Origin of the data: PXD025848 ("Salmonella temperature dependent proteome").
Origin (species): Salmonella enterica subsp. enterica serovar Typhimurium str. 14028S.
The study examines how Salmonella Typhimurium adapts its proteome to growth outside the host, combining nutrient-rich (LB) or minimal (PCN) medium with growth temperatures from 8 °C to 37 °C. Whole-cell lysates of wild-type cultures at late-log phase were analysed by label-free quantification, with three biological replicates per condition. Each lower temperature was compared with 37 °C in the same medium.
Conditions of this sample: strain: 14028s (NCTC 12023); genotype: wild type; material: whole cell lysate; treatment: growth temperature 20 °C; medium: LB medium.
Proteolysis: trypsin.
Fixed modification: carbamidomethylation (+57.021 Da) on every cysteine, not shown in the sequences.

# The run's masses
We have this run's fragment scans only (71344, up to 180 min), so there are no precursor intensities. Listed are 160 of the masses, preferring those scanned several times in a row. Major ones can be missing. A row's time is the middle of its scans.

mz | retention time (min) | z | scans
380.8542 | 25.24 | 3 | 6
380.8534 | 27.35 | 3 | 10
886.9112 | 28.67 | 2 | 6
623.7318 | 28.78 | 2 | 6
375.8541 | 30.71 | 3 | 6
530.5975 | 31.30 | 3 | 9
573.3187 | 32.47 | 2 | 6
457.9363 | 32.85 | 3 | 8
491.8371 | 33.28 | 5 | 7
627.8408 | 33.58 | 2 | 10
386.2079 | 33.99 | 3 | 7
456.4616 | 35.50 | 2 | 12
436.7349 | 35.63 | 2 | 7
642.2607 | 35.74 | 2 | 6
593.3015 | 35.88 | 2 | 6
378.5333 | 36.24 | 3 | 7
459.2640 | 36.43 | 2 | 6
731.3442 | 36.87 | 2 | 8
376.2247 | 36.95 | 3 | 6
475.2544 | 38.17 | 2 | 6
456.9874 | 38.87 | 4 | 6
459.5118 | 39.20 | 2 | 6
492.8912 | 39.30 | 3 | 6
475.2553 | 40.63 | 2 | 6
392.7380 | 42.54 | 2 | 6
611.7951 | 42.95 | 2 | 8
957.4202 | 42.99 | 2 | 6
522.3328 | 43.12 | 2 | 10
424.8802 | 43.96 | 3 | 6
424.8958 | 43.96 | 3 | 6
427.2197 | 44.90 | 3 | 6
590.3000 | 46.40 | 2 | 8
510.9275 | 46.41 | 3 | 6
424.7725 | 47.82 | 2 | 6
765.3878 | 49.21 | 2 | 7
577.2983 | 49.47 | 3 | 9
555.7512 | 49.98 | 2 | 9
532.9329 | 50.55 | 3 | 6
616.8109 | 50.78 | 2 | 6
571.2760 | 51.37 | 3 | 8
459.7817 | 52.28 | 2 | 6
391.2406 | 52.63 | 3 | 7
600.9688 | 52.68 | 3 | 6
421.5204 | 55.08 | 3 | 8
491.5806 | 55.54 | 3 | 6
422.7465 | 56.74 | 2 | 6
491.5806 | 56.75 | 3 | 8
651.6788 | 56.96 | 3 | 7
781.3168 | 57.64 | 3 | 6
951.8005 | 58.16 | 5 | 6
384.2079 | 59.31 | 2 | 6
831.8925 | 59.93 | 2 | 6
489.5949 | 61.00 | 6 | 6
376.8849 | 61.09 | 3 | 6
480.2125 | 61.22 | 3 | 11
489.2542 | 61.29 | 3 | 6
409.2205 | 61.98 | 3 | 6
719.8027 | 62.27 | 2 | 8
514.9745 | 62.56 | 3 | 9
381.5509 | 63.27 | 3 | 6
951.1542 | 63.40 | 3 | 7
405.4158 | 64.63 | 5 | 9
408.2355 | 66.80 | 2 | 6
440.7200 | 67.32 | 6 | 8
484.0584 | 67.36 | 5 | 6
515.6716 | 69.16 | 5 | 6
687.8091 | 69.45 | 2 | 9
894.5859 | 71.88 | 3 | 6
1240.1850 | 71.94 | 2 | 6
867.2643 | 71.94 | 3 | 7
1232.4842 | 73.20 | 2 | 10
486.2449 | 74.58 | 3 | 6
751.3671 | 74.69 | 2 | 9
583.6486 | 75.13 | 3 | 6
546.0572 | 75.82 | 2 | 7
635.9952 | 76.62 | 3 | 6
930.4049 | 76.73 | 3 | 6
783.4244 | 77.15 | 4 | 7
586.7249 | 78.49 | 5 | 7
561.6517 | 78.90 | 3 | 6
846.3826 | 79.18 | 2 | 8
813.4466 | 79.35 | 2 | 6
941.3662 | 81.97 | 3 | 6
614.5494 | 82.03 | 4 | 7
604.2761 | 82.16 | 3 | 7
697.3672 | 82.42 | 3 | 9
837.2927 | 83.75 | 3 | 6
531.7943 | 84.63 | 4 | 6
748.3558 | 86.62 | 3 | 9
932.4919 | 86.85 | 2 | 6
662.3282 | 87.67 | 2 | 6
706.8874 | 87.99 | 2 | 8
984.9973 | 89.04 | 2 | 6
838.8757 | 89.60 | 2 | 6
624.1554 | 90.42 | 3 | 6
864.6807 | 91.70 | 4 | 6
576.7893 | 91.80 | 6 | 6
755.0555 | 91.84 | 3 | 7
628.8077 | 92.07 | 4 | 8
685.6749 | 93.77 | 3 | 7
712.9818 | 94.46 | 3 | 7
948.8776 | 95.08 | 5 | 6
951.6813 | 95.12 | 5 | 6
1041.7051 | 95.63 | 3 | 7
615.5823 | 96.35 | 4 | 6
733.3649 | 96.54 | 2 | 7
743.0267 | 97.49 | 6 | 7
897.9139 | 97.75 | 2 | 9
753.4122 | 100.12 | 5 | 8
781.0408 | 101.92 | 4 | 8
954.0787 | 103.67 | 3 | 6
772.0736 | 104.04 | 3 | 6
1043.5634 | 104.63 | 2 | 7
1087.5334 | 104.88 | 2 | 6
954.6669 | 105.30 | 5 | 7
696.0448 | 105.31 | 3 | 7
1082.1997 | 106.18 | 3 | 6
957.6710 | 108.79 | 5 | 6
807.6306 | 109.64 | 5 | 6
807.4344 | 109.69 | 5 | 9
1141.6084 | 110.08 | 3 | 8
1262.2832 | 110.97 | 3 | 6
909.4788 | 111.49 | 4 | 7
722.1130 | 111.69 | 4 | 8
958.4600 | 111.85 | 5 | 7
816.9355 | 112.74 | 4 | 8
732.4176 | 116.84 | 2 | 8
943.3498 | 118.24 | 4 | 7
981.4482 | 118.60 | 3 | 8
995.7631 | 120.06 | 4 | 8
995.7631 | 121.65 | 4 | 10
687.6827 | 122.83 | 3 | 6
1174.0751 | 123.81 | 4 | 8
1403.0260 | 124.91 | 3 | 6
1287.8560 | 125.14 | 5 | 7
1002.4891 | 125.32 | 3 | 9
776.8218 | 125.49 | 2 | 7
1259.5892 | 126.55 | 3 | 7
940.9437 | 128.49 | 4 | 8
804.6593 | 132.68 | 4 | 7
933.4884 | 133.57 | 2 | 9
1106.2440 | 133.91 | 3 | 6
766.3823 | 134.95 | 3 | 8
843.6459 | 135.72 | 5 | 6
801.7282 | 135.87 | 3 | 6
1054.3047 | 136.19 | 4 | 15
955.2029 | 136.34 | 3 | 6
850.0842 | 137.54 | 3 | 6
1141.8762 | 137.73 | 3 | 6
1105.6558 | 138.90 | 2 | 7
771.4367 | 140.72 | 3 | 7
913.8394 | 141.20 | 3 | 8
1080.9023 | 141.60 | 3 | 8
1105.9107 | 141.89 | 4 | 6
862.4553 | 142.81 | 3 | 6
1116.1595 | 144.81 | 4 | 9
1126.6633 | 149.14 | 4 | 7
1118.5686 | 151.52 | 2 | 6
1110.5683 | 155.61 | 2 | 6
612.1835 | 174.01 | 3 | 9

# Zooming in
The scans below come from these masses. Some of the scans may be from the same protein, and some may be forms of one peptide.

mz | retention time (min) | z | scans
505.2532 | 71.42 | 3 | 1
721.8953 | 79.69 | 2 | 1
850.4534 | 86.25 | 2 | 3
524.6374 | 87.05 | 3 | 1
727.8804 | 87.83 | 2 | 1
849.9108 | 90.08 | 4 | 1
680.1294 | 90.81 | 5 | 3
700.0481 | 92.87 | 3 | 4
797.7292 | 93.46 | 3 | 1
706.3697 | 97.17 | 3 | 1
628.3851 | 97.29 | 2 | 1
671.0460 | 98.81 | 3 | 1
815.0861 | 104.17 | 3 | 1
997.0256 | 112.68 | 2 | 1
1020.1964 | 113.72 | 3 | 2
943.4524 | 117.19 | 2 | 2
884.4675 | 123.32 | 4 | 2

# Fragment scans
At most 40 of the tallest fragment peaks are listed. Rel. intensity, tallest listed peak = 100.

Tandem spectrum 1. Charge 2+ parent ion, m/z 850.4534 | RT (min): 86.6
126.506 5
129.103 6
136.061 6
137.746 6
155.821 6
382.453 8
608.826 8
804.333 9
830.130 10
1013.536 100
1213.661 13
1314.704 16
Candidate: TGGGLTSLPANEATLAAR (60%)
Matched peaks: 1013.536 [y10]; 1213.661 [y12]; 1314.704 [y13]

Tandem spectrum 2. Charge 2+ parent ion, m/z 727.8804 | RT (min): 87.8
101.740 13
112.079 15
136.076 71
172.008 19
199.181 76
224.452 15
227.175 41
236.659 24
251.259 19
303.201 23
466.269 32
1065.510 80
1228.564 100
Candidate: LLYENDQIYGVK (90%)
Matched peaks: 136.076 [immonium Y]; 199.181 [a2]; 227.175 [b2]; 303.201 [y3]; 466.269 [y4]; 1065.510 [y9]; 1228.564 [y10]

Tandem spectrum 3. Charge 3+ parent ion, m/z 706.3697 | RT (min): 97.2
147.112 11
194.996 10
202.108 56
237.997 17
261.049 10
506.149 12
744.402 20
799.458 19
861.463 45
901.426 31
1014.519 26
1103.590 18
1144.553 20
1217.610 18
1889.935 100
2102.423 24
Candidate: none found

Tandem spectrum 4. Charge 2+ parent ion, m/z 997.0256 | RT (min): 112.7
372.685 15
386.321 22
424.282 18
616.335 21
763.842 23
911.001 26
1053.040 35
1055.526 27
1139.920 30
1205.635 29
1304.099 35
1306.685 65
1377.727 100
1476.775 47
Candidate: STSLQVATMNNTMLLAGLK (60%)
Matched peaks: 616.335 [b6]; 1205.635 [y11]; 1306.685 [y12]; 1377.727 [y13]; 1476.775 [y14]

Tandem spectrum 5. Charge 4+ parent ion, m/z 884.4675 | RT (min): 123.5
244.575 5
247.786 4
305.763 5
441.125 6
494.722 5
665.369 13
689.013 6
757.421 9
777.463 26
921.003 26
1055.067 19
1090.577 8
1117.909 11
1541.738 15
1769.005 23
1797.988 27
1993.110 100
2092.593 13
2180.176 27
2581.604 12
Candidate: AIADDVRQVCNLADPVGQVIDGGLLDSGLRLER (60%)
Matched peaks: 665.369 [y19+++]; 757.421 [y14++]; 1055.067 [y20++]; 1090.577 [y21++]; 1541.738 [b14]; 1797.988 [y17]; 2180.176 [y21]

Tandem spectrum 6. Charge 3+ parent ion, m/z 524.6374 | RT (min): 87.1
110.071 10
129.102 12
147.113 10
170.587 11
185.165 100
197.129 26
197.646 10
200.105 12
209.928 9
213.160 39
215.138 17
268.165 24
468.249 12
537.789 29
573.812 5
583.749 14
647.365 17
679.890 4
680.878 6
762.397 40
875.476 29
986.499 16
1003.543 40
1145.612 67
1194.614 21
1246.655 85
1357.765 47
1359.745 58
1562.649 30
Candidate: LVLTAAQLDALKCR (99%)
Matched peaks: 185.165 [a2]; 197.129 [int LT-H2O]; 200.105 [int AQ]; 213.160 [b2]; 215.138 [int LT]; 537.789 [y9++]; 647.365 [y5]; 762.397 [y6]; 875.476 [y7]; 986.499 [y8-NH3]; 1003.543 [y8]; 1145.612 [y10]; 1246.655 [y11]; 1359.745 [y12]

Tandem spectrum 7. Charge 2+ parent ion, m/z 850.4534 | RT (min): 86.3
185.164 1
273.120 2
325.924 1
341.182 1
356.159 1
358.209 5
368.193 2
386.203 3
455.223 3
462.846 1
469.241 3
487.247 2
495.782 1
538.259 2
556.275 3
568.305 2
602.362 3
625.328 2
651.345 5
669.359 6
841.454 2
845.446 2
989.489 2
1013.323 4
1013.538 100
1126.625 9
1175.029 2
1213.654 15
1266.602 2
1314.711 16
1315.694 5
Candidate: TGGGLTSLPANEATLAAR (90%)
Matched peaks: 273.120 [b4]; 358.209 [a5]; 368.193 [b5-H2O]; 386.203 [b5]; 469.241 [b6-H2O]; 487.247 [b6]; 556.275 [b7-H2O]; 602.362 [y6]; 669.359 [b8-H2O]; 841.454 [prec-H2O++]; 845.446 [y8]; 1013.538 [y10]; 1126.625 [y11]; 1213.654 [y12]; 1314.711 [y13]

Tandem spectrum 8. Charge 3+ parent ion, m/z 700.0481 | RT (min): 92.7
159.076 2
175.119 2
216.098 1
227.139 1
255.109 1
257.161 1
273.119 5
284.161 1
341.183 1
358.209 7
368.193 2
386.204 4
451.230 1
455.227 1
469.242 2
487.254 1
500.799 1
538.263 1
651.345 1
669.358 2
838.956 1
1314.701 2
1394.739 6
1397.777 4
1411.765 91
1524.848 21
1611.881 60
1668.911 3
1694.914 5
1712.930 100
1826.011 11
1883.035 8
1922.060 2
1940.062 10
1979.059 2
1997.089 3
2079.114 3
Against scan 7, this peptide measures about 398.23 Da heavier. Shared peaks include scan 7's b4, b5 and b6. Shifted by that mass: scan 7's y10 to 1411.765 (y13 here), y11 to 1524.848 (y14 here), y12 to 1611.881 (y15 here), y13 to 1712.930 (y16 here).
Candidate: TGGGLTSLPANEATLAARIER (99%)
Matched peaks: 159.076 [b2]; 175.119 [y1]; 216.098 [b3]; 255.109 [b4-H2O]; 273.119 [b4]; 358.209 [a5]; 368.193 [b5-H2O]; 386.204 [b5]; 469.242 [b6-H2O]; 487.254 [b6]; 500.799 [y9++]; 669.358 [b8-H2O]; 1314.701 [y12]; 1394.739 [y13-NH3]; 1411.765 [y13]; 1524.848 [y14]; 1611.881 [y15]; 1694.914 [y16-H2O]; 1712.930 [y16]; 1826.011 [y17]; 1883.035 [y18]; 1922.060 [y19-H2O]; 1940.062 [y19]; 1979.059 [y20-H2O]; 1997.089 [y20]

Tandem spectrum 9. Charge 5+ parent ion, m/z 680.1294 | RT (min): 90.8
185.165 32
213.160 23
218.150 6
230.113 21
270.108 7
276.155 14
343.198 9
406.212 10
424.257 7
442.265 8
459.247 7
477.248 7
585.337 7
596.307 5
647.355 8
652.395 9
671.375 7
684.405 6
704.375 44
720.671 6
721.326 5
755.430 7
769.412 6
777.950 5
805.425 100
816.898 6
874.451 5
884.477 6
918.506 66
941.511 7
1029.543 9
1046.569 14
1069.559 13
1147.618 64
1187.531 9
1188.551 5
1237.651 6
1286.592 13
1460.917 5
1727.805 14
Candidate: SRLVEVAEGQPAPGDYPACLVANENYHHFR (90%)
Matched peaks: 459.247 [y3]; 585.337 [b5]; 596.307 [y4]; 684.405 [b6]; 720.671 [y18+++]; 755.430 [b7]; 884.477 [b8]; 941.511 [b9]; 1069.559 [b10]; 1187.531 [y9]; 1237.651 [b12]; 1286.592 [y10]; 1727.805 [y14]
Probably mixed in: VITQLTGGLAGMAK [z=2] - 213.160 [b2]; 218.150 [y2]; 406.212 [y4]; 442.265 [b4]; 477.248 [y5]; 647.355 [y7]; 704.375 [y8]; 805.425 [y9]; 918.506 [y10]; 1046.569 [y11]; 1147.618 [y12]

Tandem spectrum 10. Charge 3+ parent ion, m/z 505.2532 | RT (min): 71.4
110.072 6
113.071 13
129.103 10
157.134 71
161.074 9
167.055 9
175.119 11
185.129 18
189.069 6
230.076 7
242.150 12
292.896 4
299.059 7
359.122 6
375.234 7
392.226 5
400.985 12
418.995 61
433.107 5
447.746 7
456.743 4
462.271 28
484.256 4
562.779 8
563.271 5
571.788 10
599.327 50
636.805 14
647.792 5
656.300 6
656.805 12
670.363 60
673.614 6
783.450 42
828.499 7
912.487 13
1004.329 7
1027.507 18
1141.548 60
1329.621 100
Candidate: ALGMNDELAHSSIR (99%)
Matched peaks: 110.072 [immonium H]; 157.134 [a2]; 161.074 [int GM-CO]; 175.119 [y1]; 185.129 [b2]; 189.069 [int GM]; 230.076 [int ND]; 242.150 [b3]; 359.122 [int NDE]; 375.234 [y3]; 392.226 [y7++]; 447.746 [y8-H2O++]; 456.743 [y8++]; 462.271 [y4]; 562.779 [y10-NH3++]; 599.327 [y5]; 636.805 [y11++]; 656.300 [y12-H2O++]; 656.805 [y12-NH3++]; 670.363 [y6]; 783.450 [y7]; 912.487 [y8]; 1027.507 [y9]; 1141.548 [y10]; 1329.621 [y12]

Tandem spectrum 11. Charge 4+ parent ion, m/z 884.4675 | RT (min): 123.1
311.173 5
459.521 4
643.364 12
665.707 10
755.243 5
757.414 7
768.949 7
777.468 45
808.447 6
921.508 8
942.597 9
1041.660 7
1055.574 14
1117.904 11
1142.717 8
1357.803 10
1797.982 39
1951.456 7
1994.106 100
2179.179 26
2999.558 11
Candidate: AIADDVRQVCNLADPVGQVIDGGLLDSGLRLER (60%)
Matched peaks: 643.364 [y12++]; 757.414 [y14++]; 1797.982 [y17]; 1994.106 [y19]

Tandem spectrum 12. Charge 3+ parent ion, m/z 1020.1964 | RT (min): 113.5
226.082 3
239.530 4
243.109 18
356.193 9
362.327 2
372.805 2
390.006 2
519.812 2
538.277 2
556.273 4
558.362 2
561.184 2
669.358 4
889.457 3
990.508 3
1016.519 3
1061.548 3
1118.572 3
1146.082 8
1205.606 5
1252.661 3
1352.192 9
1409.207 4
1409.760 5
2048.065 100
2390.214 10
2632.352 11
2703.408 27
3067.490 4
Candidate: NQIAELVGADPREIVFTSGATESDNLAIK (90%)
Matched peaks: 226.082 [b2-NH3]; 243.109 [b2]; 356.193 [b3]; 556.273 [b5]; 558.362 [y5]; 669.358 [b6]; 889.457 [y8]; 990.508 [y9]; 1061.548 [y10]; 1118.572 [y11]; 1146.082 [y22++]; 1205.606 [y12]; 1352.192 [y26++]; 2048.065 [y19]; 2390.214 [y23]; 2632.352 [y25]; 2703.408 [y26]

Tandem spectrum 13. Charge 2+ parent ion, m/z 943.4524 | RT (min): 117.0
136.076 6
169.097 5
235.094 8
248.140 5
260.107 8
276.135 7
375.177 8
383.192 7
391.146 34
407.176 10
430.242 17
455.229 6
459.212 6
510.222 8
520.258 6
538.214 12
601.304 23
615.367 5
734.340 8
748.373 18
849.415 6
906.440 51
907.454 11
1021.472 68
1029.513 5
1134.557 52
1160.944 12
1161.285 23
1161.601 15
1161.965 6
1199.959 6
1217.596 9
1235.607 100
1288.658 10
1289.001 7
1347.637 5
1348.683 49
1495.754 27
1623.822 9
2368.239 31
Candidate: MMQFLTLDGTFGNPASR (99%)
Matched peaks: 169.097 [int PA]; 235.094 [a2]; 248.140 [int QF-CO]; 260.107 [int MQ]; 276.135 [int QF]; 391.146 [b3]; 407.176 [int MQF]; 430.242 [y4]; 510.222 [a4]; 520.258 [int MQFL]; 538.214 [b4]; 601.304 [y6]; 734.340 [b6-H2O]; 748.373 [y7]; 849.415 [y8]; 906.440 [y9]; 1021.472 [y10]; 1134.557 [y11]; 1217.596 [y12-H2O]; 1235.607 [y12]; 1348.683 [y13]; 1495.754 [y14]; 1623.822 [y15]

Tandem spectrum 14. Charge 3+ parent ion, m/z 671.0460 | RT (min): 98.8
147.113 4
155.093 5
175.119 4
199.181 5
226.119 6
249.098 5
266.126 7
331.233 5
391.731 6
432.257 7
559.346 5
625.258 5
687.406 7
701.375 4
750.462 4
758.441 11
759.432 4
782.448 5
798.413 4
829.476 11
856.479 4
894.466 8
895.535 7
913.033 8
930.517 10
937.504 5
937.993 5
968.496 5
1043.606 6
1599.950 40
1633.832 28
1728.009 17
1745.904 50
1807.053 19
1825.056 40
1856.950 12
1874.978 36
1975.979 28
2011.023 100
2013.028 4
Candidate: ADPQTSRLVLTAAQLDALK (99%)
Matched peaks: 147.113 [y1]; 331.233 [y3]; 559.346 [y5]; 687.406 [y6]; 758.441 [y7]; 829.476 [y8]; 913.033 [y17++]; 930.517 [y9]; 1043.606 [y10]; 1599.950 [y15]; 1728.009 [y16]; 1807.053 [y17-H2O]; 1825.056 [y17]

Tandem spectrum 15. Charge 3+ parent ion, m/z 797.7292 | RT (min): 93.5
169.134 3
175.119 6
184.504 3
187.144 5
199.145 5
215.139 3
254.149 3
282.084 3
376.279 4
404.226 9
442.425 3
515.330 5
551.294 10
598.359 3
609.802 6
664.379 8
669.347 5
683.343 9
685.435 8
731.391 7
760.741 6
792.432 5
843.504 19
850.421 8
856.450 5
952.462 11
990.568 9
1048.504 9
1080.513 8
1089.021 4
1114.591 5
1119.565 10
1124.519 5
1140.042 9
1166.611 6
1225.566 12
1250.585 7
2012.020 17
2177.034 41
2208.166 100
Candidate: LTGGLRLPNDETGDCQLFTQR (99%)
Matched peaks: 175.119 [y1]; 187.144 [a2]; 215.139 [b2]; 254.149 [b3-H2O]; 404.226 [y3]; 551.294 [y4]; 598.359 [b6]; 664.379 [y5]; 792.432 [y6]; 952.462 [y7]; 1080.513 [y19-NH3++]; 1089.021 [y19++]; 1124.519 [y9]; 1166.611 [b11]; 1225.566 [y10]; 2177.034 [y19]
Probably mixed in: LAPVGDKVTDKDYFGTGLGIAVR [z=3] - 515.330 [y5]; 685.435 [y7]; 843.504 [y9]; 990.568 [y10]; 2208.166 [y21]

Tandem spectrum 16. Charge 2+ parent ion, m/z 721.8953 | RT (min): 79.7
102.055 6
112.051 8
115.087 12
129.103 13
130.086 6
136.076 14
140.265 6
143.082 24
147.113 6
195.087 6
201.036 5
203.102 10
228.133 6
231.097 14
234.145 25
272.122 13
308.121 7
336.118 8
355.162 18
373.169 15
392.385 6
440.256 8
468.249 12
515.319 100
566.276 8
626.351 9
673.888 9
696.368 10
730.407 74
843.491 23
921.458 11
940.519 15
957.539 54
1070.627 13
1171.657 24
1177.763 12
Candidate: AAETLNLSQPALSK (99%)
Matched peaks: 102.055 [immonium E]; 115.087 [a2]; 129.103 [y1-H2O]; 130.086 [y1-NH3]; 143.082 [b2]; 147.113 [y1]; 203.102 [int ET-CO]; 228.133 [int LN]; 231.097 [int ET]; 234.145 [y2]; 272.122 [b3]; 355.162 [b4-H2O]; 373.169 [b4]; 468.249 [b5-H2O]; 515.319 [y5]; 626.351 [y6-NH3]; 696.368 [b7-NH3]; 730.407 [y7]; 843.491 [y8]; 940.519 [y9-NH3]; 957.539 [y9]; 1070.627 [y10]; 1171.657 [y11]

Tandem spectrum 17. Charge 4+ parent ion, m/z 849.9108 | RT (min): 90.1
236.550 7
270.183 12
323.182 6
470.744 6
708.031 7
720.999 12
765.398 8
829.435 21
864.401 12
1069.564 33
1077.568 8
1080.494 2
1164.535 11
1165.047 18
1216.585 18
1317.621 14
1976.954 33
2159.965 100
Candidate: SRLVEVAEGQPAPGDYPACLVANENYHHFR (60%)
Matched peaks: 864.401 [y14++]; 1069.564 [b10]; 1080.494 [y18++]; 1164.535 [y20++]; 2159.965 [y18]

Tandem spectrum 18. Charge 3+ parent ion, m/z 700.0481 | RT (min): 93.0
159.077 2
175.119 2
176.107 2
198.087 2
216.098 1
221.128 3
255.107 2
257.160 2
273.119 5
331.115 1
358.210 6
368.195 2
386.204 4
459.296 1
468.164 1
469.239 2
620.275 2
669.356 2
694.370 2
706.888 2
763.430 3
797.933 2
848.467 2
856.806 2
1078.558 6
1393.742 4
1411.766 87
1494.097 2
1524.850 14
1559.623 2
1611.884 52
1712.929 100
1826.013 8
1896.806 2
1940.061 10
The same precursor as scan 8 and at about the same time. Shared peaks include scan 8's b5, y1, y13, y14, y15, y16, y17 and y19.
Candidate: TGGGLTSLPANEATLAARIER (90%)
Matched peaks: 159.077 [b2]; 175.119 [y1]; 198.087 [b3-H2O]; 216.098 [b3]; 255.107 [b4-H2O]; 273.119 [b4]; 358.210 [a5]; 368.195 [b5-H2O]; 386.204 [b5]; 469.239 [b6-H2O]; 669.356 [b8-H2O]; 694.370 [prec-NH3+++]; 797.933 [y15-NH3++]; 1393.742 [y13-H2O]; 1411.766 [y13]; 1524.850 [y14]; 1611.884 [y15]; 1712.929 [y16]; 1826.013 [y17]; 1940.061 [y19]

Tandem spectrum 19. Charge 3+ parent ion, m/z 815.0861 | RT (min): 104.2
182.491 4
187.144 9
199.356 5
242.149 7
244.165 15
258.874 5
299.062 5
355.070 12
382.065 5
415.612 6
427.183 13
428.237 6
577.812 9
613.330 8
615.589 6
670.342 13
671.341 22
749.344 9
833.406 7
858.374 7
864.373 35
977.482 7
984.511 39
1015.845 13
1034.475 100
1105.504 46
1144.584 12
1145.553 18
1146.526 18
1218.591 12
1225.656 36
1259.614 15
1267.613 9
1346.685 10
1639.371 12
Candidate: VRADLTQAELGALAGLDEESASAR (90%)
Matched peaks: 242.149 [int LGA]; 428.237 [b8++]; 577.812 [b11++]; 613.330 [b12++]; 749.344 [y7]; 864.373 [y8]; 984.511 [b9]; 1034.475 [y10]; 1105.504 [y11]; 1218.591 [y12]; 1225.656 [b12]

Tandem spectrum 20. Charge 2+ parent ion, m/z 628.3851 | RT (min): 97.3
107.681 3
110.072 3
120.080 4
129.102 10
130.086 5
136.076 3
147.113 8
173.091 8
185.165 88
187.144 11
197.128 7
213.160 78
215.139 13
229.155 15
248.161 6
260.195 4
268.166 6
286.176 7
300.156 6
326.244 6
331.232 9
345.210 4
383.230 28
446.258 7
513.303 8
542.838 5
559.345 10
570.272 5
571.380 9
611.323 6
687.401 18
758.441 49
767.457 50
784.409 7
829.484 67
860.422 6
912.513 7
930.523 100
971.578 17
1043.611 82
Against scan 6, this peptide measures about 316.13 Da lighter. Shared peaks include that scan's b2. Moved by the same mass: that scan's y5 to 331.232 (y3 here), y6 to 446.258 (y4 here), y7 to 559.345 (y5 here), y8 to 687.401 (y6 here), y10 to 829.484 (y8 here).
Candidate: LVLTAAQLDALK (99%)
Matched peaks: 129.102 [y1-H2O]; 130.086 [y1-NH3]; 147.113 [y1]; 173.091 [int TA]; 185.165 [a2]; 187.144 [int LT-CO]; 197.128 [int LT-H2O]; 213.160 [b2]; 215.139 [int LT]; 260.195 [y2]; 268.166 [int LTA-H2O]; 286.176 [int LTA]; 300.156 [int LDA]; 326.244 [b3]; 331.232 [y3]; 446.258 [y4]; 513.303 [y10-H2O++]; 559.345 [y5]; 687.401 [y6]; 758.441 [y7]; 829.484 [y8]; 912.513 [y9-H2O]; 930.523 [y9]; 1043.611 [y10]

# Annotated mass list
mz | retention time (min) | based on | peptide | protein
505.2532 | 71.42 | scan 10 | ALGMNDELAHSSIR | iscS
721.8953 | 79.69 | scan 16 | AAETLNLSQPALSK | ydcI
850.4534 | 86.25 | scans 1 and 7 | TGGGLTSLPANEATLAAR | astA
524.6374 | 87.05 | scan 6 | LVLTAAQLDALKCR | astA
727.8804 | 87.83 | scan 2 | LLYENDQIYGVK | dadA
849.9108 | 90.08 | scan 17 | SRLVEVAEGQPAPGDYPACLVANENYHHFR (uncertain) | astA, if the peptide is right
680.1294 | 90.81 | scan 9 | SRLVEVAEGQPAPGDYPACLVANENYHHFR | astA
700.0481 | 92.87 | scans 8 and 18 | TGGGLTSLPANEATLAARIER | astA
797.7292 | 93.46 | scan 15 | LTGGLRLPNDETGDCQLFTQR | dadA
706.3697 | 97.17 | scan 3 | unknown | -
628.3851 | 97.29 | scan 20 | LVLTAAQLDALK | astA
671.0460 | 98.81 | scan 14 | ADPQTSRLVLTAAQLDALK | astA
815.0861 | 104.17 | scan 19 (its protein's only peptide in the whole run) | VRADLTQAELGALAGLDEESASAR | Transcriptional regulator (A0A0F6B5E1) (rests on one peptide)
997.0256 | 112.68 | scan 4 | STSLQVATMNNTMLLAGLK (uncertain) | ydcI, if the peptide is right
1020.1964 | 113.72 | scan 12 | NQIAELVGADPREIVFTSGATESDNLAIK | iscS
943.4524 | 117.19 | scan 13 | MMQFLTLDGTFGNPASR | iscS
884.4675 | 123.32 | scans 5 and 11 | AIADDVRQVCNLADPVGQVIDGGLLDSGLRLER (uncertain) | proA, if the peptide is right

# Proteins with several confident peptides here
- Scans 2 and 15: 2 peptides of D-amino acid dehydrogenase (dadA, Q8ZP17). These scans cover residues 186-206 and 227-238 of its 432 residues.
- Scans 6, 7, 8, 9, 14, 18 and 20: 6 peptides of Arginine N-succinyltransferase (astA, Q8ZPV1). These scans cover residues 22-42, 272-301 and 307-327 of its 344 residues. Scans 1 and 17 may belong here too.
- Scans 10, 12 and 13: 3 peptides of Cysteine desulfurase IscS (iscS, Q8ZN40). These scans cover residues 23-39, 56-84 and 341-354 of its 404 residues.